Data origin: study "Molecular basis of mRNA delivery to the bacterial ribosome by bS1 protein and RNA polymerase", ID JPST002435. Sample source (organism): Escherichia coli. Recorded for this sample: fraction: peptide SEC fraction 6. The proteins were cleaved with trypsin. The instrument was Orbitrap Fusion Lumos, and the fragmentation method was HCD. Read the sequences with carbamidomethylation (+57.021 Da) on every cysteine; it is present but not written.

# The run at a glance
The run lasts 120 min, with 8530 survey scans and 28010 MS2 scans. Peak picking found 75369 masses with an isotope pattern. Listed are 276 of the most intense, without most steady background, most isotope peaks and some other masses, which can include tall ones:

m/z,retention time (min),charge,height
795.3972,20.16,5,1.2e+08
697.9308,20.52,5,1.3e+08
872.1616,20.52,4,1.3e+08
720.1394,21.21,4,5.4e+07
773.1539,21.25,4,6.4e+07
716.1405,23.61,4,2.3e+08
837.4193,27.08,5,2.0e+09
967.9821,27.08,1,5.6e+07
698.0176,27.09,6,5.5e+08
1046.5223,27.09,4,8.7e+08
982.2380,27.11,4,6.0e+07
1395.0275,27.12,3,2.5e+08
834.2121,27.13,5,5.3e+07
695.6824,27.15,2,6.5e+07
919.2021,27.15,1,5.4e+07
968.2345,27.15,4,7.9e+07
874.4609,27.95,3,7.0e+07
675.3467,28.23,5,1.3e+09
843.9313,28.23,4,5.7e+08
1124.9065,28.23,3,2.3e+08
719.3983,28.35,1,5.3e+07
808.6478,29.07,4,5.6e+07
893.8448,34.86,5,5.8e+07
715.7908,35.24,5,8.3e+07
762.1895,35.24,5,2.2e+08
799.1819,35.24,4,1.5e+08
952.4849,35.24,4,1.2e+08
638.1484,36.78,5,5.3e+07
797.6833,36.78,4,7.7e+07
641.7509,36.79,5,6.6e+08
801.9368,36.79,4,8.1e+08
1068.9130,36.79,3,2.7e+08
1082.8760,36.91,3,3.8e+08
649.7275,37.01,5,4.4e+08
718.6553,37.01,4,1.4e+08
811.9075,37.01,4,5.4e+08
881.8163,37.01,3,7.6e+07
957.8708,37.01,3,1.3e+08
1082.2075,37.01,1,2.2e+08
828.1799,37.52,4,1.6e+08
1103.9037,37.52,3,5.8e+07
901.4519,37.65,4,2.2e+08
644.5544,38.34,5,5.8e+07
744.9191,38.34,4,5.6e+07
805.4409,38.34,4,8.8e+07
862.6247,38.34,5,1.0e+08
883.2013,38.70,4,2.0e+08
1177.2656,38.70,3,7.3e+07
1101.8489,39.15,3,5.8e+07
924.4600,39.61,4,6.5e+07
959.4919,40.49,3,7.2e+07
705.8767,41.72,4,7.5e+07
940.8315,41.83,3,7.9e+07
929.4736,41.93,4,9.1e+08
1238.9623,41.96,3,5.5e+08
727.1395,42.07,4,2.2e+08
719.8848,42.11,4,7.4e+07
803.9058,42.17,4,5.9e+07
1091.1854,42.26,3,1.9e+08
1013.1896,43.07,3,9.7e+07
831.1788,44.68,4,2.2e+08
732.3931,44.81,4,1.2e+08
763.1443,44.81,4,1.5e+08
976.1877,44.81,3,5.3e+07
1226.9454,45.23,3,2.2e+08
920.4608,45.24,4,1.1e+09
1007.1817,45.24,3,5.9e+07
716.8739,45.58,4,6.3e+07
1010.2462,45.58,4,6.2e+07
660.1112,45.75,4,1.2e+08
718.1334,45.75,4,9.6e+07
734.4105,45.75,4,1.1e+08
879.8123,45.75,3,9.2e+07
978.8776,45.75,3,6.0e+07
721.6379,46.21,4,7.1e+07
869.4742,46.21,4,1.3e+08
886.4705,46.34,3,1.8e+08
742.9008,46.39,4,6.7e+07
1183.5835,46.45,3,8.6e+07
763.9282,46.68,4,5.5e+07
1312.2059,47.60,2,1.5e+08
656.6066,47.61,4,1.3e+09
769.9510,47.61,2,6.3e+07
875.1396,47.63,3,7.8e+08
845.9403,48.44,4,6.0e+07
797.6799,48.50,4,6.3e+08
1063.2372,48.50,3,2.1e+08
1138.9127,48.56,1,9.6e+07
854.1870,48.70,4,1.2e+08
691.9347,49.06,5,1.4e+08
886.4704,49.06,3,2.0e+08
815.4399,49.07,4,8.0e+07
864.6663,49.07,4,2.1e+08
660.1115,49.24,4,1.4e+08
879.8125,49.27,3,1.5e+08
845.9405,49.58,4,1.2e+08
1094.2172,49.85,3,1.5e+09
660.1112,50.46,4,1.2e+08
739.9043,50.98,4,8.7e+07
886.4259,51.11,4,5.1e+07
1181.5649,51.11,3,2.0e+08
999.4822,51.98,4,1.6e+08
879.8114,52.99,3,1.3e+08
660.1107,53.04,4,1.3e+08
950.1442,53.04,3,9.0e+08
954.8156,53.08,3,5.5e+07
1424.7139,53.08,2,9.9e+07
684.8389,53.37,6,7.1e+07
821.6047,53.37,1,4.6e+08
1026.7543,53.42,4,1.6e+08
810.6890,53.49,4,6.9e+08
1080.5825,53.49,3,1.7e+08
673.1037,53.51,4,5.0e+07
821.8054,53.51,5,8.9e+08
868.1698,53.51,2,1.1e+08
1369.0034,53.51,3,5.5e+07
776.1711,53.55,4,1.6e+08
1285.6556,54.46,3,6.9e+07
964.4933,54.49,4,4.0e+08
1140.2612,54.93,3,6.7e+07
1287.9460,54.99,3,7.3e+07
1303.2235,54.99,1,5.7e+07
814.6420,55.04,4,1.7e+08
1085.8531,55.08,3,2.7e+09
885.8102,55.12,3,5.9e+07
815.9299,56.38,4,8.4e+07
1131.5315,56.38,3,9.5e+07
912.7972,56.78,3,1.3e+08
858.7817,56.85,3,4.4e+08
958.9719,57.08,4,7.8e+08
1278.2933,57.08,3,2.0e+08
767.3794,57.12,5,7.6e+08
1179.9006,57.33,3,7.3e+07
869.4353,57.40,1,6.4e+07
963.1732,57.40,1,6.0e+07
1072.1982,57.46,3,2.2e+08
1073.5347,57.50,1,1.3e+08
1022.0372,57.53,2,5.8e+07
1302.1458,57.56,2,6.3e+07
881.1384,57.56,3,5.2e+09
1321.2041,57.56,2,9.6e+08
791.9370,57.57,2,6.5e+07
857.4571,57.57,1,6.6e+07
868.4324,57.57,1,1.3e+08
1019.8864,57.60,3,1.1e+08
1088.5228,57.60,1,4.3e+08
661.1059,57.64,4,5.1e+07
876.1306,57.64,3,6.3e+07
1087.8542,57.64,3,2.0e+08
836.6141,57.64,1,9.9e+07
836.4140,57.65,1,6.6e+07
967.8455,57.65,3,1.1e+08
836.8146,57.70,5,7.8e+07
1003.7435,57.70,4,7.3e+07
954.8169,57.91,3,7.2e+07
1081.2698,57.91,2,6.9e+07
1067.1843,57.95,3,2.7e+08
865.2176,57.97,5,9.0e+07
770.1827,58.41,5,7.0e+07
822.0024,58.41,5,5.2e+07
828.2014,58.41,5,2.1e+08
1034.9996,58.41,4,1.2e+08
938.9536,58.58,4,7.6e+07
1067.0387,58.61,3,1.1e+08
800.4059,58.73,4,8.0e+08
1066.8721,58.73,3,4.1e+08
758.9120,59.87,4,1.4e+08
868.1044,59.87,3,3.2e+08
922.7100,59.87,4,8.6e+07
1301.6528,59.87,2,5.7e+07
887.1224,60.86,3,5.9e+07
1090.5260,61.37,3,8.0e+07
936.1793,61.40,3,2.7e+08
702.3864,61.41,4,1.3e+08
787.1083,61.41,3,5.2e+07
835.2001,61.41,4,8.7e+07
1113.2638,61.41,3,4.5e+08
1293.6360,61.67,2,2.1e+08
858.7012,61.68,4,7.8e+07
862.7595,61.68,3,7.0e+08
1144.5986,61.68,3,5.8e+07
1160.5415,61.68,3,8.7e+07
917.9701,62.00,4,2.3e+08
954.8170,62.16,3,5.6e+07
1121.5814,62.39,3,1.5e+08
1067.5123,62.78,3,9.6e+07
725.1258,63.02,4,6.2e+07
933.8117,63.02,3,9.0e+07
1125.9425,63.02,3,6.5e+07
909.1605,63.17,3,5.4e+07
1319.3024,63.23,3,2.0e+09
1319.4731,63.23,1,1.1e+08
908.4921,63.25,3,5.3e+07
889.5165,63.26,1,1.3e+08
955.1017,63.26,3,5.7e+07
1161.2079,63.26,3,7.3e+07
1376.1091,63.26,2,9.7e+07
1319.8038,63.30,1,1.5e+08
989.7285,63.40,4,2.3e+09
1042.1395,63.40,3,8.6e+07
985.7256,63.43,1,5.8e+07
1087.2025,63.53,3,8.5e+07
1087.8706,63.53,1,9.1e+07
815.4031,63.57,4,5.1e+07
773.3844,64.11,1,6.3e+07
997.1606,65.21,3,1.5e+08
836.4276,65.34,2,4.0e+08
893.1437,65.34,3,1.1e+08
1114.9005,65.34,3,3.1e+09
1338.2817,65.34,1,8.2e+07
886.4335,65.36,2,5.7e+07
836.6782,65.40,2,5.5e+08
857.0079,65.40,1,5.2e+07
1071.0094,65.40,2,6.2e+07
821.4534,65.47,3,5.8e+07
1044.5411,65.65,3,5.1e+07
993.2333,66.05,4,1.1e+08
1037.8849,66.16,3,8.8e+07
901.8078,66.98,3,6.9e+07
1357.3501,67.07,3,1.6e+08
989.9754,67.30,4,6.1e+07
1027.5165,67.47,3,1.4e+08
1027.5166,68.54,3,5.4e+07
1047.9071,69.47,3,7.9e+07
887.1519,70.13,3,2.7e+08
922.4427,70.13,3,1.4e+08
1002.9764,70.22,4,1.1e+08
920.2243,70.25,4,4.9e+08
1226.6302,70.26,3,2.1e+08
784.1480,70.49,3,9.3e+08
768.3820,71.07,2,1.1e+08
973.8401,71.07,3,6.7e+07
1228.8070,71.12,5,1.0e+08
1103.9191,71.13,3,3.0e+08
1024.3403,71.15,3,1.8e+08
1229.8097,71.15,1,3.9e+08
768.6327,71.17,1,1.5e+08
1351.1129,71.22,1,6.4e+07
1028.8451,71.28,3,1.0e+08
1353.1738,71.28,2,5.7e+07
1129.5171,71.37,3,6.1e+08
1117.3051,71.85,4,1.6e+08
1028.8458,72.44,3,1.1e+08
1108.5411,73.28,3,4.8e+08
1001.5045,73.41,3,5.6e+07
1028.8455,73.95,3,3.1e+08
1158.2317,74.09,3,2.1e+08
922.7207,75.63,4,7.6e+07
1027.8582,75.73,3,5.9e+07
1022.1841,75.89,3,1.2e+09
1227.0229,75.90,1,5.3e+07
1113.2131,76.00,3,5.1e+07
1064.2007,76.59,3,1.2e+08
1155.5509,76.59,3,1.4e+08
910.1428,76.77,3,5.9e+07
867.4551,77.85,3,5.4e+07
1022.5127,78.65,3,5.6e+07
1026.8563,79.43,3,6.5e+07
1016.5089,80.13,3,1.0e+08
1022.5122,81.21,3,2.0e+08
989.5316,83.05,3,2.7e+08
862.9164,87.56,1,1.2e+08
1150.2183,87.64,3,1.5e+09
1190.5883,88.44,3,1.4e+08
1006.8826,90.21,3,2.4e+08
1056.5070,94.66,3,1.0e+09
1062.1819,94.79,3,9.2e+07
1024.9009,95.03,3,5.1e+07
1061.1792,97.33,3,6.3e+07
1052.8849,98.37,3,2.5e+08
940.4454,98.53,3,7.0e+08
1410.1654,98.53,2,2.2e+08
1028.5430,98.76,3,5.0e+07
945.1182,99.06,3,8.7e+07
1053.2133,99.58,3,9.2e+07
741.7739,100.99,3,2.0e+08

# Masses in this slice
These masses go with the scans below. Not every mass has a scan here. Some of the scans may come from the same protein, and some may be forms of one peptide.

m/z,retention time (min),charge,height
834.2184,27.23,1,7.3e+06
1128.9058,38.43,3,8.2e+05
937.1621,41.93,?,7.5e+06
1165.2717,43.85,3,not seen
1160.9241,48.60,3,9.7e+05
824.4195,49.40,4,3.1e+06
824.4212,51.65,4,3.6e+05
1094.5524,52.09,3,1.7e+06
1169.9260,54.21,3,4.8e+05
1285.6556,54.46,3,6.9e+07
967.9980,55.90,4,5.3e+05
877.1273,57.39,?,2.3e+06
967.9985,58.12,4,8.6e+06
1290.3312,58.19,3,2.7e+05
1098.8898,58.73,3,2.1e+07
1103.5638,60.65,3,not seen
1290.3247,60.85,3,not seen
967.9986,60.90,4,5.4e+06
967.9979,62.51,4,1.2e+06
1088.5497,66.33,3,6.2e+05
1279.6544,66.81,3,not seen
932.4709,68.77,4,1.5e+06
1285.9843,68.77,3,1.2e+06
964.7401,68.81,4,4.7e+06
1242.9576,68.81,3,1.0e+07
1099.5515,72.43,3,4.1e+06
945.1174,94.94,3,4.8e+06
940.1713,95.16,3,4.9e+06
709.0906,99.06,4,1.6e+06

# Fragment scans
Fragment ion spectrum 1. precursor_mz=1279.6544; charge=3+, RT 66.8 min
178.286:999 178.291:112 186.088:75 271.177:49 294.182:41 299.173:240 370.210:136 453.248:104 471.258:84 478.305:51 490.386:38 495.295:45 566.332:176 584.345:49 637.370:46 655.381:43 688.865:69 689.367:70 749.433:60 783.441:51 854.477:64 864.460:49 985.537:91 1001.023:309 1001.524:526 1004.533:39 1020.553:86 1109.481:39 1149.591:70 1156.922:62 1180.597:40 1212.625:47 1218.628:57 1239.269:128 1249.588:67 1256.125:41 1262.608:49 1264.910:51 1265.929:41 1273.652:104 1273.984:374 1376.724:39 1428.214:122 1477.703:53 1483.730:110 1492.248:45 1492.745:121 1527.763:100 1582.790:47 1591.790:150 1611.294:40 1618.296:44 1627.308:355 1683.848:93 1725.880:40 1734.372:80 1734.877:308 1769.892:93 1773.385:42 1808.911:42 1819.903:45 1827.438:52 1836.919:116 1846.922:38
Rank 1: NALATIAQAQEESLGD[Dehydrated]NKPADDLLNLEGVDRDLAFK
Conf.: 0.15
Next best: NALATIAQAQEES[Dehydrated]LGDNKPADDLLNLEGVDRDLAFK [0.10]; NALATIAQAQE[Dehydrated]ESLGDNKPADDLLNLEGVDRDLAFK [0.10]; NALATIAQAQEE[Dehydrated]SLGDNKPADDLLNLEGVDRDLAFK [0.10]
Positional isomers that this scan does not fully resolve.
Source protein: Transcription termination/antitermination protein NusA (nusA, P0AFF8), if the peptide is right
Peaks accounted for, assuming the first: 186.088 b2 | 271.177 a3 | 294.182 y2 | 299.173 b3 | 370.210 b4 | 453.248 b5-H2O | 471.258 b5 | 478.305 y4 | 566.332 b6-H2O | 584.345 b6 | 637.370 b7-H2O | 655.381 b7 | 688.865 y12++ | 689.367 y12++ isotope | 749.433 y6 | 783.441 b8 | 854.477 b9 | 864.460 y7 | 1001.023 y18++ | 1001.524 y18++ isotope | 1020.553 y9 | 1149.591 y10 | 1273.652 prec-H2O+++ | 1273.984 prec-NH3+++ | 1376.724 y12 | 1428.214 y26++ | 1483.730 y27-NH3++ | 1492.248 y27++ | 1492.745 y27++ isotope | 1527.763 y28++ | 1582.790 y29-H2O++ | 1591.790 y29++ | 1618.296 y30-H2O++ | 1627.308 y30++ | 1683.848 y31++ | 1734.372 y32++ | 1734.877 y32++ isotope | 1769.892 y33++ | 1808.911 a18 | 1819.903 b18-NH3 | 1836.919 b18

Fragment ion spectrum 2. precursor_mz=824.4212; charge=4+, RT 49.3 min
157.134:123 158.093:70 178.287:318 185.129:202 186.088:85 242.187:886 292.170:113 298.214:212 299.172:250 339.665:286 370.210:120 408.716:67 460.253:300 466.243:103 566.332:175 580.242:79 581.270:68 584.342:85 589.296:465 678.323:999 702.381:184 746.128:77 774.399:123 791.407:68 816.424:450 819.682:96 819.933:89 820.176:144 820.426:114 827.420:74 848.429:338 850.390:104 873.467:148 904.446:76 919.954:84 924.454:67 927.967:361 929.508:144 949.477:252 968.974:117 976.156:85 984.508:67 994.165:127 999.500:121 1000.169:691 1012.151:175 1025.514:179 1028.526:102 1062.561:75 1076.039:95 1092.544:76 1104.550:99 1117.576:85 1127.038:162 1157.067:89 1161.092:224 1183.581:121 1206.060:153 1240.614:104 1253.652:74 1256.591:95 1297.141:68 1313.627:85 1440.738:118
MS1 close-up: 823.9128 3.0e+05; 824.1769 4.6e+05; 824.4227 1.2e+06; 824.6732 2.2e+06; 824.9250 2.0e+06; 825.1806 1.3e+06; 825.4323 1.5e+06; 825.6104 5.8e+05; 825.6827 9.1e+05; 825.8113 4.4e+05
Rank 1: no reliable match

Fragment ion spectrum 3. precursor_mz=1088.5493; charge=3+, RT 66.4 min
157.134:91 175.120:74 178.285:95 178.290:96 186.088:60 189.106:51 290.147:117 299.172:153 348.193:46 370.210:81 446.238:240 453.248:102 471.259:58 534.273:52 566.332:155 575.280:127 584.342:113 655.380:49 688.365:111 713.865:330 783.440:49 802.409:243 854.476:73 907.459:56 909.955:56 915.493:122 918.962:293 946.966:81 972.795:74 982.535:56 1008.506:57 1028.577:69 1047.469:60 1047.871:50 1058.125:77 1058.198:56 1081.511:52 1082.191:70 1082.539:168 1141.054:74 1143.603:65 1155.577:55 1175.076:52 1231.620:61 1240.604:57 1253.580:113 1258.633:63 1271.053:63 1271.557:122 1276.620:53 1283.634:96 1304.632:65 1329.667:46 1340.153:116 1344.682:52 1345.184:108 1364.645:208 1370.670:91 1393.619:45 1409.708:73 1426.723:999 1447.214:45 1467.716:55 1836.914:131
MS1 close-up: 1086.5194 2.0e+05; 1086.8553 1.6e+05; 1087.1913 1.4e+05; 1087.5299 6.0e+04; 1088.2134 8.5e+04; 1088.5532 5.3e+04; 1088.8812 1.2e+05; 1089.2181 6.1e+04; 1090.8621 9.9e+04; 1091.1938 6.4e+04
Rank 1: no confident match

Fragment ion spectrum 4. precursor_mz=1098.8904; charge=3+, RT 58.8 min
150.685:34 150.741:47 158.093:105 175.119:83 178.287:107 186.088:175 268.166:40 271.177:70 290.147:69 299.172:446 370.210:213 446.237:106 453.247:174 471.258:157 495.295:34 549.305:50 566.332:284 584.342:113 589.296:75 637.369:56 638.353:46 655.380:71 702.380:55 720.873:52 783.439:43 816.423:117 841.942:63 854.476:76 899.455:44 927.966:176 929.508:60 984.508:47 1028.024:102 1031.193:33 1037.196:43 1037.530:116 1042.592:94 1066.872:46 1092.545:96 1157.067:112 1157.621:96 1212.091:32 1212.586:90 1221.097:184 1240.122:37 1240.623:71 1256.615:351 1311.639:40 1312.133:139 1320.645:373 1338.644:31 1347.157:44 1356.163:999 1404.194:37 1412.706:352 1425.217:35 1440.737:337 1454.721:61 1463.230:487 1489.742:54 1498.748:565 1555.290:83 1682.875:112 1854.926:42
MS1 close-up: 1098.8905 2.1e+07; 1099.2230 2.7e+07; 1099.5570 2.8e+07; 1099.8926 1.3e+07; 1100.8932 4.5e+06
Rank 1: NALATIAQAQEESLGDNKPADDLLNLE[Methyl]GVDR
Conf.: 0.90
Source protein: Transcription termination/antitermination protein NusA (nusA, P0AFF8)
Peaks accounted for: 158.093 a2 | 175.119 y1 | 186.088 b2 | 271.177 a3 | 290.147 y2 | 299.172 b3 | 370.210 b4 | 446.237 y4 | 453.247 b5-H2O | 471.258 b5 | 566.332 b6-H2O | 584.342 b6 | 589.296 y5 | 637.369 b7-H2O | 638.353 b7-NH3 | 655.380 b7 | 702.380 y6 | 720.873 y13++ | 783.439 b8 | 816.423 y7 | 841.942 y15++ | 854.476 b9 | 899.455 y16++ | 927.966 b18++ | 929.508 y8 | 984.508 y18++ | 1028.024 y19++ | 1037.196 y29+++ | 1037.530 y29+++ isotope | 1042.592 y9 | 1092.545 y20++ | 1157.067 y21++ | 1157.621 y10 | 1212.091 y22-H2O++ | 1212.586 y22-NH3++ | 1221.097 y22++ | 1240.122 b24++ | 1240.623 b12 | 1256.615 y23++ | 1311.639 y24-H2O++ | 1312.133 y24-NH3++ | 1320.645 y24++ | 1347.157 y25-H2O++ | 1356.163 y25++ | 1404.194 y26-NH3++ | 1412.706 y26++ | 1425.217 b27++ | 1440.737 b14 | 1454.721 y27-NH3++ | 1463.230 y27++ | 1489.742 y28-H2O++ | 1498.748 y28++ | 1555.290 y29++ | 1682.875 y15 | 1854.926 b18

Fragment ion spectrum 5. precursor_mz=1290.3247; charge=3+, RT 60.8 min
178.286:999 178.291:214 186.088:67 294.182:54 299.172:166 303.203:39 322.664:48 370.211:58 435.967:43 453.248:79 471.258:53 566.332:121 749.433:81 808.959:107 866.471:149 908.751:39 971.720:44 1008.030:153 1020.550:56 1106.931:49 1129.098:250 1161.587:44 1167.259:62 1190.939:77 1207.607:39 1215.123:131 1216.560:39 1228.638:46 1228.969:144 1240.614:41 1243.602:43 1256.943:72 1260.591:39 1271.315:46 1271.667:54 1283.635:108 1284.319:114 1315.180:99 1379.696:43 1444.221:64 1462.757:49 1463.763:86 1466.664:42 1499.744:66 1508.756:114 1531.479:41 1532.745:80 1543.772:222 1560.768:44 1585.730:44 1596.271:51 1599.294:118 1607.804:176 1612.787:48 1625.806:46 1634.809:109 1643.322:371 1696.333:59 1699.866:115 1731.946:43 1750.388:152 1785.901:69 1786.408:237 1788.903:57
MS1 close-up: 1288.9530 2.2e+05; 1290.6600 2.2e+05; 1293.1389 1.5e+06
Relative to scan 4, the neutral mass is about 574.30 Da heavier. Shared peaks include scan 4's b2, b3, b4, b5 and b12. Moved by the same mass, divided by the ion's charge: scan 4's y1 to 749.433 (y6 here), y4 to 1020.550 (y9 here), y10 to 1731.946 (y15 here), y13++ to 1008.030 (y18++ here), y15++ to 1129.098 (y20++ here).
Rank 1: NALATIAQAQEESLGDNKPADDLLNLE[Methyl]GVDRDLAFK
Conf.: 0.80
Source protein: Transcription termination/antitermination protein NusA (nusA, P0AFF8), if the peptide is right
Peaks accounted for: 186.088 b2 | 294.182 y2 | 299.172 b3 | 370.211 b4 | 453.248 b5-H2O | 471.258 b5 | 566.332 b6-H2O | 749.433 y6 | 808.959 y14++ | 866.471 y15++ | 1008.030 y18++ | 1020.550 y9 | 1129.098 y20++ | 1190.939 y33+++ | 1215.123 y22++ | 1228.638 y34+++ | 1228.969 y34+++ isotope | 1240.614 b12 | 1271.667 y23++ | 1284.319 prec-H2O+++ | 1315.180 y24++ | 1379.696 y25++ | 1444.221 y26++ | 1499.744 y27-NH3++ | 1543.772 y28++ | 1560.768 b30++ | 1599.294 y29-NH3++ | 1607.804 y29++ | 1612.787 b16 | 1634.809 y30-NH3++ | 1643.322 y30++ | 1696.333 b32++ | 1699.866 y31++ | 1731.946 y15 | 1750.388 y32++ | 1785.901 y33++ | 1786.408 y33++ isotope

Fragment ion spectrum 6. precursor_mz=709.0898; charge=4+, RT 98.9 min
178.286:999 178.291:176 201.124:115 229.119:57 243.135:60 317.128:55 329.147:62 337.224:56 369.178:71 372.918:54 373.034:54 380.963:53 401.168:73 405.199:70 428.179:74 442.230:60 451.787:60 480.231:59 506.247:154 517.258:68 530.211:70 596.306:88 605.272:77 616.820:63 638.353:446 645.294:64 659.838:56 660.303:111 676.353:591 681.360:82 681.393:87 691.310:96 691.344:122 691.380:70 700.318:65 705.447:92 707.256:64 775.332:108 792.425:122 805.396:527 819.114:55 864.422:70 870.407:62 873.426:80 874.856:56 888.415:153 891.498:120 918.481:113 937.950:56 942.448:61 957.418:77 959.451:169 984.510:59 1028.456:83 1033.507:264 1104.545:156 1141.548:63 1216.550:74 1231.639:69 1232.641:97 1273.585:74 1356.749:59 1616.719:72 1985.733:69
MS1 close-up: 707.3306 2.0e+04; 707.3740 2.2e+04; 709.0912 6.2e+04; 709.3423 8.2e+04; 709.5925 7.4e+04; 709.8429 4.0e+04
Rank 1: no peptide assigned

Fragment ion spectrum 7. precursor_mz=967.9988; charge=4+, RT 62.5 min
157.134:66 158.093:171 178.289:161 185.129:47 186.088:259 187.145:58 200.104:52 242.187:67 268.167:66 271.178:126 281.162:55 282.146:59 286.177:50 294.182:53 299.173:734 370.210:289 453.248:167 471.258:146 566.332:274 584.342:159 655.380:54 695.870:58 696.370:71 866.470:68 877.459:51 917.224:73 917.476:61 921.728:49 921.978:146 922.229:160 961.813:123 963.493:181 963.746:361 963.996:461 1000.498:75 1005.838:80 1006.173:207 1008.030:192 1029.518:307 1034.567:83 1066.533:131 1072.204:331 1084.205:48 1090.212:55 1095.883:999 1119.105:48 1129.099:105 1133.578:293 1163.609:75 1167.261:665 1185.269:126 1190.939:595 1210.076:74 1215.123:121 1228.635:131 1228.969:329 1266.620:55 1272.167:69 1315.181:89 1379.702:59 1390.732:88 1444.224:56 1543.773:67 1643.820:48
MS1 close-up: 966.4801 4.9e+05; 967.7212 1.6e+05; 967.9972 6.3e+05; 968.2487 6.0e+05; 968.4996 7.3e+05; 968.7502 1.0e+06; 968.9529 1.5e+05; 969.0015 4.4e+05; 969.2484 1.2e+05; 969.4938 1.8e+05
Rank 1: no reliable match

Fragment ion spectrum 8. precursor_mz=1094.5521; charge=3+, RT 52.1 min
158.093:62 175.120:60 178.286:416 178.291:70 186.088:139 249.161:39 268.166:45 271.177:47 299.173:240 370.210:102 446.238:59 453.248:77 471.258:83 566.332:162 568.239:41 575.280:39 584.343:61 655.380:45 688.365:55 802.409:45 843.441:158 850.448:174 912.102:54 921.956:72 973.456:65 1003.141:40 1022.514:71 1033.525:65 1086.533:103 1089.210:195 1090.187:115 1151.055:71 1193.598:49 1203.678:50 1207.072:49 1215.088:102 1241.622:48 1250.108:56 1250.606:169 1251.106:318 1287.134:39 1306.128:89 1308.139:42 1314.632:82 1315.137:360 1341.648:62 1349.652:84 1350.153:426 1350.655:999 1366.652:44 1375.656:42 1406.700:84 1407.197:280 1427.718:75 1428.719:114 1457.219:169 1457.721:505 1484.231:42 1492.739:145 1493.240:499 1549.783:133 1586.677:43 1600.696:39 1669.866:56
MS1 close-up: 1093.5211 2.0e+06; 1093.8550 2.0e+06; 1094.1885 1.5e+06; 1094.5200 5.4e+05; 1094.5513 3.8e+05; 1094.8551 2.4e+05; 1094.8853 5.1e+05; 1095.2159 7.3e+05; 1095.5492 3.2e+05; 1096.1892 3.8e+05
Rank 1: NALATIAQAQEESLGDN[Deamidated]KPADDLLNLEGVDR
Conf.: 0.30
Next best: NALATIAQAQEESLGDNKPADDLLN[Deamidated]LEGVDR [0.10]; NALATIAQAQEESLGDNKPADDLLNLEGVDR selected as M+1 [0.10]; NALATIAQAQ[Deamidated]EESLGDNKPADDLLNLEGVDR [0.05]
Source protein: Transcription termination/antitermination protein NusA (nusA, P0AFF8), if the peptide is right
Peaks accounted for, assuming the first: 158.093 a2 | 175.120 y1 | 186.088 b2 | 271.177 a3 | 299.173 b3 | 370.210 b4 | 446.238 y4 | 453.248 b5-H2O | 471.258 b5 | 566.332 b6-H2O | 575.280 y5 | 584.343 b6 | 655.380 b7 | 688.365 y6 | 802.409 y7 | 1250.108 y23++ | 1349.652 y25++

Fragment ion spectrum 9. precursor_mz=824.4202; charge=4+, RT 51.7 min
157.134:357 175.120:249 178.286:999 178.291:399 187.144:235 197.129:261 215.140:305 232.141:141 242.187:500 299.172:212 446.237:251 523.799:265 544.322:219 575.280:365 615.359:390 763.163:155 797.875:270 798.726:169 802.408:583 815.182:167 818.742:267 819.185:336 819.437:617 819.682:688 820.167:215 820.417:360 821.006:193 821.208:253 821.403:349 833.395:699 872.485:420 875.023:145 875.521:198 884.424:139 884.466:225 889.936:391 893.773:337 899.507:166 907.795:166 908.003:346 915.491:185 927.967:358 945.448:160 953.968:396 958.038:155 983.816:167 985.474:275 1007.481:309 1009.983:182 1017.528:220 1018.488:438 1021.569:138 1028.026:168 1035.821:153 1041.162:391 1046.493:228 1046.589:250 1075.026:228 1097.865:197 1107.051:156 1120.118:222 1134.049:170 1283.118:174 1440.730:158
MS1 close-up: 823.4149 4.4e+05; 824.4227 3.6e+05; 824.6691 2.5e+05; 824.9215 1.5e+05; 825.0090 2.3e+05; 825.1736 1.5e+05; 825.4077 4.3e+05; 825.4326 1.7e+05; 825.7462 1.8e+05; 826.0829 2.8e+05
Rank 1: no reliable match

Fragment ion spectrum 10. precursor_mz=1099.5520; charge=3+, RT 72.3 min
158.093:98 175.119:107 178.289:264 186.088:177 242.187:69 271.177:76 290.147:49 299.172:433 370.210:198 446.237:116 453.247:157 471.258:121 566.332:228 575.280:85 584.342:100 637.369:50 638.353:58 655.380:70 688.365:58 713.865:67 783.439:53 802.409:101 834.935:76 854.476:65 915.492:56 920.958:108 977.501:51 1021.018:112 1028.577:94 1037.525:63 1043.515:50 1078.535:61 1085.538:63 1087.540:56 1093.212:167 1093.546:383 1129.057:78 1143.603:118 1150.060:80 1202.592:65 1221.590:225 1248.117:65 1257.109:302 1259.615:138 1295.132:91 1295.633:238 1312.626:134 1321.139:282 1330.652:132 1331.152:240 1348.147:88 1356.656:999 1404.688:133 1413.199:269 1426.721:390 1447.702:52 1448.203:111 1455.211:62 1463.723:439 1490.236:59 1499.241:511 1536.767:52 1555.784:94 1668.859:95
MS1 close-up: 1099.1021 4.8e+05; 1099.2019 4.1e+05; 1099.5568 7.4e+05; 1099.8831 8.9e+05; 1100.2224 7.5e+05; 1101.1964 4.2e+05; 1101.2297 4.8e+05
Rank 1: unidentified

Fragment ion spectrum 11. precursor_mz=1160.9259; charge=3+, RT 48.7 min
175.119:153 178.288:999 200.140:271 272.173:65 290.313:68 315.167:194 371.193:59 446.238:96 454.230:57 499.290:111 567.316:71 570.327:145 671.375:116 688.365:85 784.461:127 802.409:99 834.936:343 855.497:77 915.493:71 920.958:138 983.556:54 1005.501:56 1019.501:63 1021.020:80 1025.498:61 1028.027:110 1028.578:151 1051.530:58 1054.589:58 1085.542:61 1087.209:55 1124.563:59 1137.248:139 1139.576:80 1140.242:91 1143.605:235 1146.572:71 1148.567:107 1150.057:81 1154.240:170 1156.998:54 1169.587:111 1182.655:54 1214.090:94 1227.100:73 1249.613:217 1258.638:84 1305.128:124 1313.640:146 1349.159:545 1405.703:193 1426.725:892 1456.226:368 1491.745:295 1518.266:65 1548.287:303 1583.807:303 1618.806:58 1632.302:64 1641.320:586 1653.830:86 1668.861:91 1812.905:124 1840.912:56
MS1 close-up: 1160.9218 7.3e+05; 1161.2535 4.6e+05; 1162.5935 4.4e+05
Relative to scan 4, the neutral mass is about 186.11 Da heavier. Shared peaks include that scan's y1 and y4. Shifted by that mass, divided by the ion's charge: scan 4's b27++ to 1518.266 (b29++ here).
Rank 1: AKN[Deamidated]ALATIAQAQEESLGDNKPADDLLNLEGVDR
Conf.: 0.99
Source protein: Transcription termination/antitermination protein NusA (nusA, P0AFF8)
Peaks accounted for: 175.119 y1 | 200.140 b2 | 315.167 b3 | 371.193 int. N[Deamidated]ALA | 446.238 y4 | 499.290 b5 | 570.327 b6 | 671.375 b7 | 688.365 y6 | 784.461 b8 | 802.409 y7 | 834.936 y15++ | 855.497 b9 | 915.493 y8 | 920.958 y17++ | 983.556 b10 | 1021.020 y19++ | 1028.027 b20++ | 1028.578 y9 | 1054.589 b11 | 1085.542 y20++ | 1137.248 y32+++ | 1143.605 y10 | 1150.057 y21++ | 1169.587 b23++ | 1182.655 b12 | 1214.090 y22++ | 1227.100 b24++ | 1249.613 y23++ | 1258.638 y11 | 1305.128 y24-NH3++ | 1313.640 y24++ | 1349.159 y25++ | 1405.703 y26++ | 1426.725 y13 | 1456.226 y27++ | 1491.745 y28++ | 1518.266 b29++ | 1548.287 y29++ | 1583.807 y30++ | 1632.302 y31-H2O++ | 1641.320 y31++ | 1653.830 b32++ | 1668.861 y15 | 1812.905 b18 | 1840.912 y17

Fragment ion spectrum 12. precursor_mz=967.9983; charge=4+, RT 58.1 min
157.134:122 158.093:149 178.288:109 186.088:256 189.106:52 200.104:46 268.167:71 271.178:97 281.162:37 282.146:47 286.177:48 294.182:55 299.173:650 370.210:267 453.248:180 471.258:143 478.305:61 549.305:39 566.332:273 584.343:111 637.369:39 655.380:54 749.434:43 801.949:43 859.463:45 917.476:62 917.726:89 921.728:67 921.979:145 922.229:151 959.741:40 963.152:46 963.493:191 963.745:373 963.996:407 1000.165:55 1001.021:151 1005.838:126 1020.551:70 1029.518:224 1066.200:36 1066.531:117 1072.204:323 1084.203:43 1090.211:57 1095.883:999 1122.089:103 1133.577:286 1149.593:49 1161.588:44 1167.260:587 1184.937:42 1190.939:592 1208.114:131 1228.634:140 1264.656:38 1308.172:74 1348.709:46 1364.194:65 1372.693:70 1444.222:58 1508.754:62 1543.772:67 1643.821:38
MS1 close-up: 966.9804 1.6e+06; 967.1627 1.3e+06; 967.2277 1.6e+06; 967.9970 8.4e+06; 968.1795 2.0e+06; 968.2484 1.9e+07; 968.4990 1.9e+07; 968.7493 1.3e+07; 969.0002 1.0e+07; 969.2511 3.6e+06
Relative to scan 4, the neutral mass is about 574.31 Da heavier. The peaks in common include that scan's b2, b3, b4, b5, b6 and b7. Shifted by that mass, divided by the ion's charge: scan 4's y1 to 749.434 (y6 here), y4 to 1020.551 (y9 here), y21++ to 1444.222 (y26++ here), y23++ to 1543.772 (y28++ here), y29+++ to 1228.634 (y34+++ here).
Rank 1: NALATIAQAQE[Methyl]ESLGDNKPADDLLNLEGVDRDLAFK
Conf.: 0.75
Next best: NALATIAQAQEE[Methyl]SLGDNKPADDLLNLEGVDRDLAFK [0.15]
Positional isomers that this scan does not fully resolve.
Source protein: Transcription termination/antitermination protein NusA (nusA, P0AFF8)
Peaks accounted for, assuming the first: 158.093 a2 | 186.088 b2 | 200.104 int. AQ | 268.167 int. LAT-H2O | 271.178 a3 | 281.162 b3-H2O | 282.146 b3-NH3 | 286.177 int. LAT | 294.182 y2 | 299.173 b3 | 370.210 b4 | 453.248 b5-H2O | 471.258 b5 | 478.305 y4 | 566.332 b6-H2O | 584.343 b6 | 637.369 b7-H2O | 655.380 b7 | 749.434 y6 | 801.949 y14++ | 859.463 y15++ | 921.728 y34++++ | 921.979 y34++++ isotope | 922.229 y34++++ 2nd isotope | 963.152 y26+++ | 963.493 prec-H2O++++ | 963.745 prec-NH3++++ | 963.996 prec-NH3++++ isotope | 1001.021 y18++ | 1005.838 y27+++ | 1020.551 y9 | 1029.518 y28+++ | 1072.204 y29+++ | 1095.883 y30+++ | 1122.089 y20++ | 1133.577 y31+++ | 1149.593 y10 | 1167.260 y32+++ | 1190.939 y33+++ | 1208.114 y22++ | 1228.634 y34+++ | 1264.656 y23++ | 1308.172 y24++ | 1364.194 y25-NH3++ | 1372.693 y25++ | 1444.222 y26++ | 1543.772 y28++

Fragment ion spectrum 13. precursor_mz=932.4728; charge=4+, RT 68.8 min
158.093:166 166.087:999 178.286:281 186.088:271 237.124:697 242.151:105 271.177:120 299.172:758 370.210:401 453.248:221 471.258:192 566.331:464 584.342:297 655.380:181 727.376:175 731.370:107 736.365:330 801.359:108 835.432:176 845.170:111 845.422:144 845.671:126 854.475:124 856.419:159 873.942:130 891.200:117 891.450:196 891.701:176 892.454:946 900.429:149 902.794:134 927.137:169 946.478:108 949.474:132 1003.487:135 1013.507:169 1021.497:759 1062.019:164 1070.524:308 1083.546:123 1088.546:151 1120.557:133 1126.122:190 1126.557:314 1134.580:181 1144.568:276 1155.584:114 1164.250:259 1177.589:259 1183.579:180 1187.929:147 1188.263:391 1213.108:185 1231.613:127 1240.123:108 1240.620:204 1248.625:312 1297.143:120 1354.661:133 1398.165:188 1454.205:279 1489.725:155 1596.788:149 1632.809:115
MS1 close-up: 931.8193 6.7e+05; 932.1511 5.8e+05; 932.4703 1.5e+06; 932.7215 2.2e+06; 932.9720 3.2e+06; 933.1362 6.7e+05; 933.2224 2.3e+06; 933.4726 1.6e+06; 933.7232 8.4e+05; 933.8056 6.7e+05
Against scan 4, the neutral mass is about 432.21 Da heavier. Shared peaks include that scan's b3, b4, b5, b6, b7, b9, b12 and b24++. Moved by the same mass: scan 4's y5 to 1021.497 (y9 here), y6 to 1134.580 (y10 here), y7 to 1248.625 (y11 here).
Rank 1: NALATIAQAQEESLGDNKPADDLLNLEGVDRDLAF
Conf.: 0.99
Source protein: Transcription termination/antitermination protein NusA (nusA, P0AFF8)
Peaks accounted for: 158.093 a2 | 166.087 y1 | 186.088 b2 | 237.124 y2 | 271.177 a3 | 299.172 b3 | 370.210 b4 | 453.248 b5-H2O | 471.258 b5 | 566.331 b6-H2O | 584.342 b6 | 655.380 b7 | 736.365 y6 | 835.432 y7 | 854.475 b9 | 892.454 y8 | 1003.487 y9-H2O | 1021.497 y9 | 1126.557 b32+++ | 1134.580 y10 | 1164.250 b33+++ | 1183.579 b23++ | 1187.929 b34+++ | 1188.263 b34+++ isotope | 1240.123 b24++ | 1240.620 b12 | 1248.625 y11 | 1297.143 b25++

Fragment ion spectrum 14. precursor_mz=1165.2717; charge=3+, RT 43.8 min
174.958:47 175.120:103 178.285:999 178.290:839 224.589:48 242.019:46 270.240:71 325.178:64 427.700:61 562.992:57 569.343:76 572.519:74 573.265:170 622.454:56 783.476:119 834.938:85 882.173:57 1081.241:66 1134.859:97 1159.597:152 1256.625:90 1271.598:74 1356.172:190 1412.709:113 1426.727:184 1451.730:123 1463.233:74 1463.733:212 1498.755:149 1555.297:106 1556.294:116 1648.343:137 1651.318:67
Rank 1: AKNALATIAQAQE[Methyl]ESLGDNKPADDLLNLEGVDR
Conf.: 0.15
Next best: AKNALATIAQAQEE[Methyl]SLGDNKPADDLLNLEGVDR [0.15]; AKNALATIAQAQEESLGD[Methyl]NKPADDLLNLEGVDR [0.05]
Positional isomers that this scan does not fully resolve.
Source protein: Transcription termination/antitermination protein NusA (nusA, P0AFF8), if the peptide is right
Peaks accounted for, assuming the first: 175.120 y1 | 569.343 b6 | 783.476 b8 | 834.938 y15++ | 1159.597 prec-NH3+++ | 1256.625 y23++ | 1356.172 y25++ | 1412.709 y26++ | 1426.727 y13 | 1463.233 y27++ | 1463.733 y27++ isotope | 1498.755 y28++ | 1555.297 y29++

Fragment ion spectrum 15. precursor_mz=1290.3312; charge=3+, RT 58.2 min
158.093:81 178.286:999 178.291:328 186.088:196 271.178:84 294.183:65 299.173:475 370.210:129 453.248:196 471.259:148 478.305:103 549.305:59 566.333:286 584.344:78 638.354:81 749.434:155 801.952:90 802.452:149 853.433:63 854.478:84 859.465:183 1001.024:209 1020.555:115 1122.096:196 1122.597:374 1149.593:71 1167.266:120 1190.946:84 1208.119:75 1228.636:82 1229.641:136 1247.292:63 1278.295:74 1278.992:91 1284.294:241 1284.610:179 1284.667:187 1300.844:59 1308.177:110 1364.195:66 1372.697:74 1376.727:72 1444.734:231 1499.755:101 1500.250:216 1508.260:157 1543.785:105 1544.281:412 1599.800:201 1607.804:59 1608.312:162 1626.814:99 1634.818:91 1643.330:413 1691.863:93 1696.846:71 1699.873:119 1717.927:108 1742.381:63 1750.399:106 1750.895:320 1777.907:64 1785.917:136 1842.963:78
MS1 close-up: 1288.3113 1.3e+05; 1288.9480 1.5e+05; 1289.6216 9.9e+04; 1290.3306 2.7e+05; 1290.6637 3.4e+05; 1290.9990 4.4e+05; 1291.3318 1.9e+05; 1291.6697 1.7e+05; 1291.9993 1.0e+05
Compared with scan 4, the neutral mass is about 574.32 Da heavier. The peaks in common include scan 4's b2, b3, b4, b5, b6 and b9. Shifted by that mass, divided by the ion's charge: that scan's y1 to 749.434 (y6 here), y4 to 1020.555 (y9 here), y22++ to 1508.260 (y27++ here), y23++ to 1543.785 (y28++ here), y24++ to 1607.804 (y29++ here).
Rank 1: NALATIAQAQE[Methyl]ESLGDNKPADDLLNLEGVDRDLAFK
Conf.: 0.80
Next best: NALATIAQAQEE[Methyl]SLGDNKPADDLLNLEGVDRDLAFK [0.05]
Positional isomers that this scan does not fully resolve.
Source protein: Transcription termination/antitermination protein NusA (nusA, P0AFF8)
Peaks accounted for, assuming the first: 158.093 a2 | 186.088 b2 | 271.178 a3 | 294.183 y2 | 299.173 b3 | 370.210 b4 | 453.248 b5-H2O | 471.259 b5 | 478.305 y4 | 566.333 b6-H2O | 584.344 b6 | 638.354 b7-NH3 | 749.434 y6 | 801.952 y14++ | 802.452 y14++ isotope | 854.478 b9 | 859.465 y15++ | 1001.024 y18++ | 1020.555 y9 | 1122.096 y20++ | 1122.597 y20++ isotope | 1149.593 y10 | 1190.946 y33+++ | 1208.119 y22++ | 1228.636 y34+++ | 1284.667 prec-NH3+++ | 1308.177 y24++ | 1364.195 y25-NH3++ | 1372.697 y25++ | 1376.727 y12 | 1444.734 b28-H2O++ | 1499.755 y27-NH3++ | 1500.250 y27-NH3++ isotope | 1508.260 y27++ | 1543.785 y28++ | 1607.804 y29++ | 1608.312 y29++ isotope | 1626.814 b16 | 1634.818 y30-NH3++ | 1643.330 y30++ | 1699.873 y31++ | 1717.927 y15 | 1750.399 y32++ | 1750.895 y32++ isotope | 1785.917 y33++

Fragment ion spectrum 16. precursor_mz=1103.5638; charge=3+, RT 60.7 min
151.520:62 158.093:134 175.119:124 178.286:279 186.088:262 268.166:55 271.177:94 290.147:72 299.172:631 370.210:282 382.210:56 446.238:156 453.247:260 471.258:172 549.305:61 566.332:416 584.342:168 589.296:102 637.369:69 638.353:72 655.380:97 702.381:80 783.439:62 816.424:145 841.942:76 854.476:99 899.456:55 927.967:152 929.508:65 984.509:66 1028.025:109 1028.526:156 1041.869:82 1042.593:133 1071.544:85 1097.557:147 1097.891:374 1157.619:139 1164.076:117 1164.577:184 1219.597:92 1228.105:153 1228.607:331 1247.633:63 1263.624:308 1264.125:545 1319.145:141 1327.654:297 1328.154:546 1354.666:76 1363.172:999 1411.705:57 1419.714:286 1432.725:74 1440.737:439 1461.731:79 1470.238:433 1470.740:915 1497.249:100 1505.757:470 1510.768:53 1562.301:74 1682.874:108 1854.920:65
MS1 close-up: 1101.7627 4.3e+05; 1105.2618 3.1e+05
Rank 1: NALATIAQAQEE[Methyl]SLGDNKPADDLLNLE[Methyl]GVDR
Conf.: 0.45
Next best: NALATIAQAQE[Methyl]ESLGDNKPADDLLNLE[Methyl]GVDR [0.45]
Positional isomers that this scan does not fully resolve.
Source protein: Transcription termination/antitermination protein NusA (nusA, P0AFF8)
Peaks accounted for, assuming the first: 158.093 a2 | 175.119 y1 | 186.088 b2 | 271.177 a3 | 290.147 y2 | 299.172 b3 | 370.210 b4 | 446.238 y4 | 453.247 b5-H2O | 471.258 b5 | 566.332 b6-H2O | 584.342 b6 | 589.296 y5 | 637.369 b7-H2O | 638.353 b7-NH3 | 655.380 b7 | 702.381 y6 | 783.439 b8 | 816.424 y7 | 841.942 y15++ | 854.476 b9 | 899.456 y16++ | 927.967 y17++ | 929.508 y8 | 984.509 y18++ | 1028.025 y19++ | 1028.526 y19++ isotope | 1041.869 y29+++ | 1042.593 y9 | 1097.557 prec-H2O+++ | 1097.891 prec-NH3+++ | 1157.619 y10 | 1164.076 y21++ | 1164.577 y21++ isotope | 1219.597 y22-NH3++ | 1228.105 y22++ | 1228.607 y22++ isotope | 1263.624 y23++ | 1264.125 y23++ isotope | 1319.145 y24-NH3++ | 1327.654 y24++ | 1328.154 y24++ isotope | 1354.666 y25-NH3++ | 1363.172 y25++ | 1419.714 y26++ | 1440.737 y13 | 1461.731 y27-NH3++ | 1470.238 y27++ | 1470.740 y27++ isotope | 1497.249 y28-NH3++ | 1505.757 y28++ | 1562.301 y29++ | 1682.874 y15 | 1854.920 y17

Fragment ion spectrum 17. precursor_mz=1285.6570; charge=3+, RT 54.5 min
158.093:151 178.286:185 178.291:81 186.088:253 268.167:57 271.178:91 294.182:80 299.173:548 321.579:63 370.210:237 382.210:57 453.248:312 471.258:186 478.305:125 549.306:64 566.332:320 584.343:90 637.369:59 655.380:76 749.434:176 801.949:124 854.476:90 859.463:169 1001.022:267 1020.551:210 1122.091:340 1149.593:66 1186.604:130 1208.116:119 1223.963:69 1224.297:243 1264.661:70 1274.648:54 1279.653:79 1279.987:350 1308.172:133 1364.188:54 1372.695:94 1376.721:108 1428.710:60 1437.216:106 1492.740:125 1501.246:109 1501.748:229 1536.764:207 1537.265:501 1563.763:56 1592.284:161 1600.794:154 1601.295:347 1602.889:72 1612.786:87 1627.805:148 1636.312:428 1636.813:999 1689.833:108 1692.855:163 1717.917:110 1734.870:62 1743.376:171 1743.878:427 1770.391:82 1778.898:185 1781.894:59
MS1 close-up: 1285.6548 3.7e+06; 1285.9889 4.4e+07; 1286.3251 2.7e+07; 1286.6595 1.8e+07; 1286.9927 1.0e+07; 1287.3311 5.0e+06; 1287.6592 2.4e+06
Against scan 13, the neutral mass is about 128.09 Da heavier. Recurring here: scan 13's b2, b3, b4, b5, b6, b7 and b9. Shifted by that mass: scan 13's y1 to 294.182 (y2 here), y8 to 1020.551 (y9 here), y9 to 1149.593 (y10 here), y11 to 1376.721 (y12 here).
Rank 1: NALATIAQAQEESLGDNKPADDLLNLEGVDRDLAFK
Conf.: 0.99
Source protein: Transcription termination/antitermination protein NusA (nusA, P0AFF8)
Peaks accounted for: 158.093 a2 | 186.088 b2 | 271.178 a3 | 294.182 y2 | 299.173 b3 | 370.210 b4 | 453.248 b5-H2O | 471.258 b5 | 478.305 y4 | 566.332 b6-H2O | 584.343 b6 | 637.369 b7-H2O | 655.380 b7 | 749.434 y6 | 801.949 y14++ | 854.476 b9 | 859.463 y15++ | 1001.022 y18++ | 1020.551 y9 | 1122.091 y20++ | 1149.593 y10 | 1208.116 y22++ | 1223.963 y34+++ | 1224.297 y34+++ isotope | 1264.661 y23++ | 1279.653 prec-H2O+++ | 1279.987 prec-NH3+++ | 1308.172 y24++ | 1364.188 y25-NH3++ | 1372.695 y25++ | 1376.721 y12 | 1428.710 y26-NH3++ | 1437.216 y26++ | 1492.740 y27-NH3++ | 1501.246 y27++ | 1501.748 y27++ isotope | 1536.764 y28++ | 1537.265 y28++ isotope | 1592.284 y29-NH3++ | 1600.794 y29++ | 1601.295 y29++ isotope | 1602.889 y14 | 1612.786 b16 | 1627.805 y30-NH3++ | 1636.312 y30++ | 1636.813 y30++ isotope | 1692.855 y31++ | 1717.917 y15 | 1734.870 y32-NH3++ | 1743.376 y32++ | 1743.878 y32++ isotope | 1770.391 y33-NH3++ | 1778.898 y33++

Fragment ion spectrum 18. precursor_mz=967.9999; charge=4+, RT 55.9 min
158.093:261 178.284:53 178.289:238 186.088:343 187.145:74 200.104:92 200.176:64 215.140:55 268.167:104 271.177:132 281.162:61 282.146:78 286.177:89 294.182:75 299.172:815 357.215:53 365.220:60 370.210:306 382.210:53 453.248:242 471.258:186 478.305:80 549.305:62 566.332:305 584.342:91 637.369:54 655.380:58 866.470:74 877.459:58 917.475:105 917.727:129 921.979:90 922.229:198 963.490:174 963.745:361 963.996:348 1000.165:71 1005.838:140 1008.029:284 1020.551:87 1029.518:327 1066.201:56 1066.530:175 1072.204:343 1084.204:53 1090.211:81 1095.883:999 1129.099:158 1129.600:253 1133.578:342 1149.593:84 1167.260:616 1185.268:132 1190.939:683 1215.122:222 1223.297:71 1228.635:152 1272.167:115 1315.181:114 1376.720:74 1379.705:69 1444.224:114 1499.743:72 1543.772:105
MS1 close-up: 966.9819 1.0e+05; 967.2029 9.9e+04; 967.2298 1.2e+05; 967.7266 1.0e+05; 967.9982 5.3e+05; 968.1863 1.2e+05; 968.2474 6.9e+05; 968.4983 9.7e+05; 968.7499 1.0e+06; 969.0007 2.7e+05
Rank 1: no confident match

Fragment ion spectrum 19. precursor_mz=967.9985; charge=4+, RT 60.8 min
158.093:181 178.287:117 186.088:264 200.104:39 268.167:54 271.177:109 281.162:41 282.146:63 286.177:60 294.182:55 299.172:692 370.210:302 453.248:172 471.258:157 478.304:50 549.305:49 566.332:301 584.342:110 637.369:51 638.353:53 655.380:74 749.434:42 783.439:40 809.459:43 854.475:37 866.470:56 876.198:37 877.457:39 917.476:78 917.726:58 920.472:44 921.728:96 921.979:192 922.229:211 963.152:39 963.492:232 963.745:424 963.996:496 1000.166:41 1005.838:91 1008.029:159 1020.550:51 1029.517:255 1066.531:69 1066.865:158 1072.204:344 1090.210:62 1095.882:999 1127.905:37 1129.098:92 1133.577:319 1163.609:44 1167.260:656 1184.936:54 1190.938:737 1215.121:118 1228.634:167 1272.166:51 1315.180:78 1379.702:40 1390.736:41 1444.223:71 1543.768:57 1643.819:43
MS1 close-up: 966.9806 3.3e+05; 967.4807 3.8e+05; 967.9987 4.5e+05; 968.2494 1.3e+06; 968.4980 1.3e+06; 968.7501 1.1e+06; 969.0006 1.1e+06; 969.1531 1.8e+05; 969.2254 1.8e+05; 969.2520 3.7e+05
Relative to scan 17, this peptide measures about 14.02 Da heavier. Recurring here: scan 17's b5, b6, b7, b9, y2, y4, y6 and y9. Moved by the same mass, divided by the ion's charge: that scan's y10 to 1163.609, y12 to 1390.736, y15++ to 866.470, y18++ to 1008.029, y20++ to 1129.098.
Rank 1: NALATIAQAQEESLGDNKPADDLLNLE[Methyl]GVDRDLAFK
Conf.: 0.90
Source protein: Transcription termination/antitermination protein NusA (nusA, P0AFF8)
Peaks accounted for: 158.093 a2 | 186.088 b2 | 200.104 int. AQ | 268.167 int. LAT-H2O | 271.177 a3 | 281.162 b3-H2O | 282.146 b3-NH3 | 286.177 int. LAT | 294.182 y2 | 299.172 b3 | 370.210 b4 | 453.248 b5-H2O | 471.258 b5 | 478.304 y4 | 566.332 b6-H2O | 584.342 b6 | 637.369 b7-H2O | 638.353 b7-NH3 | 655.380 b7 | 749.434 y6 | 783.439 b8 | 854.475 b9 | 866.470 y15++ | 921.728 y34++++ | 921.979 y34++++ isotope | 922.229 y34++++ 2nd isotope | 963.152 y26+++ | 963.492 prec-H2O++++ | 963.745 prec-NH3++++ | 963.996 prec-NH3++++ isotope | 1005.838 y27+++ | 1008.029 y18++ | 1020.550 y9 | 1029.517 y28+++ | 1072.204 y29+++ | 1095.882 y30+++ | 1129.098 y20++ | 1133.577 y31+++ | 1163.609 y10 | 1167.260 y32+++ | 1190.938 y33+++ | 1215.121 y22++ | 1228.634 y34+++ | 1315.180 y24++ | 1379.702 y25++ | 1390.736 y12 | 1444.223 y26++ | 1543.768 y28++

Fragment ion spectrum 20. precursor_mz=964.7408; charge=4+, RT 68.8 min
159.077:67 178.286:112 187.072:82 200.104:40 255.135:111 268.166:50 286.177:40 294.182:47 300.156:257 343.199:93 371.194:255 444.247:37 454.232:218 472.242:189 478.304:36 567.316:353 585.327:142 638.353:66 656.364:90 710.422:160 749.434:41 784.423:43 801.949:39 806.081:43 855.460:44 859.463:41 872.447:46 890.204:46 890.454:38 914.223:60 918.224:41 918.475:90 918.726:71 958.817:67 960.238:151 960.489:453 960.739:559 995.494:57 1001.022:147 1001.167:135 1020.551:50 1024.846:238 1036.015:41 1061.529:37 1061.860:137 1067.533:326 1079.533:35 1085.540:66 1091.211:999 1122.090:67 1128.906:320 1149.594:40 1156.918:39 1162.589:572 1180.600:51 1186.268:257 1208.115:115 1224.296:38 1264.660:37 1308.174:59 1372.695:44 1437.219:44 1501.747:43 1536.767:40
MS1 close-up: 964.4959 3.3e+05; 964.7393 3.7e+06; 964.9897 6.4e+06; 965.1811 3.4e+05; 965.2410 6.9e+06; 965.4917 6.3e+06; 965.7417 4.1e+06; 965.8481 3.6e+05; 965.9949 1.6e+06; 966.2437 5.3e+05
Against scan 17, the neutral mass is about 0.98 Da heavier. Recurring here: scan 17's y18++, y20++, y22++, y23++, y24++, y25++, y26++ and y28++. Moved by the same mass: scan 17's b2 to 187.072, b3 to 300.156, b4 to 371.194, b5 to 472.242, b6 to 585.327.
Rank 1: N[Deamidated]ALATIAQAQEESLGDNKPADDLLNLEGVDRDLAFK
Conf.: 0.99
Source protein: Transcription termination/antitermination protein NusA (nusA, P0AFF8)
Peaks accounted for: 159.077 a2 | 187.072 b2 | 200.104 int. AQ | 268.166 int. LAT-H2O | 286.177 int. LAT | 294.182 y2 | 300.156 b3 | 343.199 a4 | 371.194 b4 | 444.247 a5 | 454.232 b5-H2O | 472.242 b5 | 478.304 y4 | 567.316 b6-H2O | 585.327 b6 | 638.353 b7-H2O | 656.364 b7 | 749.434 y6 | 784.423 b8 | 801.949 y14++ | 855.460 b9 | 859.463 y15++ | 872.447 y24+++ | 918.224 y34++++ | 918.475 y34++++ isotope | 918.726 y34++++ 2nd isotope | 960.238 prec-H2O++++ | 960.489 prec-NH3++++ | 960.739 prec-NH3++++ isotope | 1001.022 y18++ | 1001.167 y27+++ | 1020.551 y9 | 1024.846 y28+++ | 1067.533 y29+++ | 1091.211 y30+++ | 1122.090 y20++ | 1128.906 y31+++ | 1149.594 y10 | 1162.589 y32+++ | 1186.268 y33+++ | 1208.115 y22++ | 1264.660 y23++ | 1308.174 y24++ | 1372.695 y25++ | 1437.219 y26++ | 1536.767 y28++

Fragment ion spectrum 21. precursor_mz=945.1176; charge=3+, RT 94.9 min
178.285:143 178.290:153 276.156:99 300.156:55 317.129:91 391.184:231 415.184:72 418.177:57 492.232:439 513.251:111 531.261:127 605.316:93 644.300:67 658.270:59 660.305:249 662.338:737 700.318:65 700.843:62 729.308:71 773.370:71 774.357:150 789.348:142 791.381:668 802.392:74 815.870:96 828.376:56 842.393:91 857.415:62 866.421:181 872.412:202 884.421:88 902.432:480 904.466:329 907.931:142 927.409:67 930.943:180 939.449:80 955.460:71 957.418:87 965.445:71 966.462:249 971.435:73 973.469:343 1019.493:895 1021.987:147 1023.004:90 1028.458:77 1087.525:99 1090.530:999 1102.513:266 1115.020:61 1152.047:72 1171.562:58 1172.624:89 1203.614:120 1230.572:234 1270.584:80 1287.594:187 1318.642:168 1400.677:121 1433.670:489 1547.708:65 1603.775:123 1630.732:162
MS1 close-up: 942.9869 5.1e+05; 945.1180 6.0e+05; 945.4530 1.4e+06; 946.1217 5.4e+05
Rank 1: none found

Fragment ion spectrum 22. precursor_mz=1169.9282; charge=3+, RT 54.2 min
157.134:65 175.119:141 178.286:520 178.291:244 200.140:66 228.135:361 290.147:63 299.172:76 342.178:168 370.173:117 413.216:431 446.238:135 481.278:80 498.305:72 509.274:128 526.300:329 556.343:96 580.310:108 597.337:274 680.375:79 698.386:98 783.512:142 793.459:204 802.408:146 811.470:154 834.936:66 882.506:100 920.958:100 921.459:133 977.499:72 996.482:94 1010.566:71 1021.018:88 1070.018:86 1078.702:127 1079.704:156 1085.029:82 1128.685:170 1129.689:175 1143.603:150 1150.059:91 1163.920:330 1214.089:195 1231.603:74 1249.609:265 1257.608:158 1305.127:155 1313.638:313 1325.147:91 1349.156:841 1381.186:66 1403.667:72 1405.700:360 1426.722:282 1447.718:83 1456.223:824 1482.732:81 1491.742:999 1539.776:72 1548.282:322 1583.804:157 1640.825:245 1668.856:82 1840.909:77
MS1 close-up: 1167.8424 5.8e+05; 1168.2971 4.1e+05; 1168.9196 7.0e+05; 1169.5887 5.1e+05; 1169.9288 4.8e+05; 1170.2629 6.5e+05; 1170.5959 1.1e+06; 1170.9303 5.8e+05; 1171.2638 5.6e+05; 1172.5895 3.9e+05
Against scan 11, this peptide measures about 27.01 Da heavier. Recurring here: scan 11's y23++, y24++, y25++, y26++, y27++, y28++, y29++ and y30++. Moved by the same mass: scan 11's b3 to 342.178, b5 to 526.300, b6 to 597.337, b7 to 698.386, b8 to 811.470.
Rank 1: AK[Formyl]NALATIAQAQEESLGDNKPADDLLNLEGVDR
Conf.: 0.90
Source protein: Transcription termination/antitermination protein NusA (nusA, P0AFF8)
Peaks accounted for: 175.119 y1 | 200.140 a2 | 228.135 b2 | 290.147 y2 | 299.172 b6++ | 342.178 b3 | 413.216 b4 | 446.238 y4 | 498.305 a5 | 509.274 b5-NH3 | 526.300 b5 | 580.310 b6-NH3 | 597.337 b6 | 680.375 b7-H2O | 698.386 b7 | 793.459 b8-H2O | 802.408 y7 | 811.470 b8 | 834.936 y15++ | 882.506 b9 | 920.958 y17++ | 921.459 y17++ isotope | 977.499 y18++ | 1010.566 b10 | 1021.018 y19++ | 1143.603 y10 | 1150.059 y21++ | 1163.920 prec-H2O+++ | 1214.089 y22++ | 1231.603 b24-H2O++ | 1249.609 y23++ | 1305.127 y24-NH3++ | 1313.638 y24++ | 1349.156 y25++ | 1405.700 y26++ | 1426.722 y13 | 1447.718 y27-NH3++ | 1456.223 y27++ | 1482.732 y28-H2O++ | 1491.742 y28++ | 1539.776 y29-NH3++ | 1548.282 y29++ | 1583.804 y30++ | 1640.825 y31++ | 1668.856 y15 | 1840.909 y17

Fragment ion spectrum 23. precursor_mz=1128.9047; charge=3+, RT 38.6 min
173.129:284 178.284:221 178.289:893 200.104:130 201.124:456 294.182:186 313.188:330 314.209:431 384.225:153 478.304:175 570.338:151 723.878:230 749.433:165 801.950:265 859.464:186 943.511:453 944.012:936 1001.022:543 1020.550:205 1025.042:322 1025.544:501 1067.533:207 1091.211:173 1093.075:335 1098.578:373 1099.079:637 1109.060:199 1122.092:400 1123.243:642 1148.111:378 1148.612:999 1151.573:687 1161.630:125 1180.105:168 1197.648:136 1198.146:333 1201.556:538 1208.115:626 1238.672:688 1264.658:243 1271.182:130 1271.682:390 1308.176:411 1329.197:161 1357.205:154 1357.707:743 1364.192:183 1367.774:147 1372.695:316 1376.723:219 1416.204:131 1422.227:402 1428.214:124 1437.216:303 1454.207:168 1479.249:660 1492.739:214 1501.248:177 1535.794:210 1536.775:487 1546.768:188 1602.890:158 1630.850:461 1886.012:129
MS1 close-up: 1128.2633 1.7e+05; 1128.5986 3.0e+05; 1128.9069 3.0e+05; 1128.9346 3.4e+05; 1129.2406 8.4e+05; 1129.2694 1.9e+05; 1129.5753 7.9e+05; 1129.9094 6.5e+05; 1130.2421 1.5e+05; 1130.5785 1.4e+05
Compared with scan 17, the neutral mass is about 470.26 Da lighter. Shared peaks include that scan's y20++, y22++, y23++, y24++, y25++, y26++, y27++ and y28++. Shifted by that mass: scan 17's b9 to 384.225 (b4 here).
Rank 1: IAQAQEESLGDNKPADDLLNLEGVDRDLAFK
Conf.: 0.99
Source protein: Transcription termination/antitermination protein NusA (nusA, P0AFF8)
Peaks accounted for: 294.182 y2 | 313.188 b3 | 384.225 b4 | 478.304 y4 | 749.433 y6 | 801.950 y14++ | 859.464 y15++ | 1001.022 y18++ | 1020.550 y9 | 1067.533 y29+++ | 1091.211 y30+++ | 1122.092 y20++ | 1208.115 y22++ | 1264.658 y23++ | 1308.176 y24++ | 1364.192 y25-NH3++ | 1372.695 y25++ | 1376.723 y12 | 1428.214 y26-H2O++ | 1437.216 y26++ | 1454.207 b27++ | 1492.739 y27-NH3++ | 1501.248 y27++ | 1536.775 y28++ | 1602.890 y14

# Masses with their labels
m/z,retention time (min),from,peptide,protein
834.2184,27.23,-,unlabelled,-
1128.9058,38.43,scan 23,IAQAQEESLGDNKPADDLLNLEGVDRDLAFK,nusA
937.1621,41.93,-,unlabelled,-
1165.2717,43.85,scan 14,AKNALATIAQAQE[Methyl]ESLGDNKPADDLLNLEGVDR (only a guess),"nusA, if the peptide is right"
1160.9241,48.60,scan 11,AKN[Deamidated]ALATIAQAQEESLGDNKPADDLLNLEGVDR,nusA
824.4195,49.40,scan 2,unlabelled,-
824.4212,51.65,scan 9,unlabelled,-
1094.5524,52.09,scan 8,NALATIAQAQEESLGDN[Deamidated]KPADDLLNLEGVDR (only a guess),"nusA, if the peptide is right"
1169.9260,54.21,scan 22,AK[Formyl]NALATIAQAQEESLGDNKPADDLLNLEGVDR,nusA
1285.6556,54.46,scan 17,NALATIAQAQEESLGDNKPADDLLNLEGVDRDLAFK,nusA
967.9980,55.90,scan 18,unlabelled,-
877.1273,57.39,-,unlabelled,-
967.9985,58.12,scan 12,NALATIAQAQE[Methyl]ESLGDNKPADDLLNLEGVDRDLAFK (site uncertain),nusA
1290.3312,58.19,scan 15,NALATIAQAQE[Methyl]ESLGDNKPADDLLNLEGVDRDLAFK (site uncertain),nusA
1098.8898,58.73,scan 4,NALATIAQAQEESLGDNKPADDLLNLE[Methyl]GVDR,nusA
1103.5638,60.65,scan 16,NALATIAQAQEE[Methyl]SLGDNKPADDLLNLE[Methyl]GVDR (site uncertain),nusA
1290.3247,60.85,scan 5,NALATIAQAQEESLGDNKPADDLLNLE[Methyl]GVDRDLAFK (uncertain),"nusA, if the peptide is right"
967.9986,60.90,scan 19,NALATIAQAQEESLGDNKPADDLLNLE[Methyl]GVDRDLAFK,nusA
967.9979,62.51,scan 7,unlabelled,-
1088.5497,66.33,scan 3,unlabelled,-
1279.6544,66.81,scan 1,NALATIAQAQEESLGD[Dehydrated]NKPADDLLNLEGVDRDLAFK (only a guess),"nusA, if the peptide is right"
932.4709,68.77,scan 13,NALATIAQAQEESLGDNKPADDLLNLEGVDRDLAF,nusA
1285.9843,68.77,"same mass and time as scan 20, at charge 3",N[Deamidated]ALATIAQAQEESLGDNKPADDLLNLEGVDRDLAFK,nusA
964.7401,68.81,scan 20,N[Deamidated]ALATIAQAQEESLGDNKPADDLLNLEGVDRDLAFK,nusA
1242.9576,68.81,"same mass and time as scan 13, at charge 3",NALATIAQAQEESLGDNKPADDLLNLEGVDRDLAF,nusA
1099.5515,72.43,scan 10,unlabelled,-
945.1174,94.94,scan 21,unlabelled,-
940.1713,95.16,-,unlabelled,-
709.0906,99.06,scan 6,unlabelled,-

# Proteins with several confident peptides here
- Scans 4, 11, 12, 13, 15, 16, 17, 19, 20, 22 and 23: 5 peptides of Transcription termination/antitermination protein NusA (nusA, P0AFF8). These scans cover residues 410-447 of its 495 residues. Scans 1, 5, 8 and 14 may belong here too.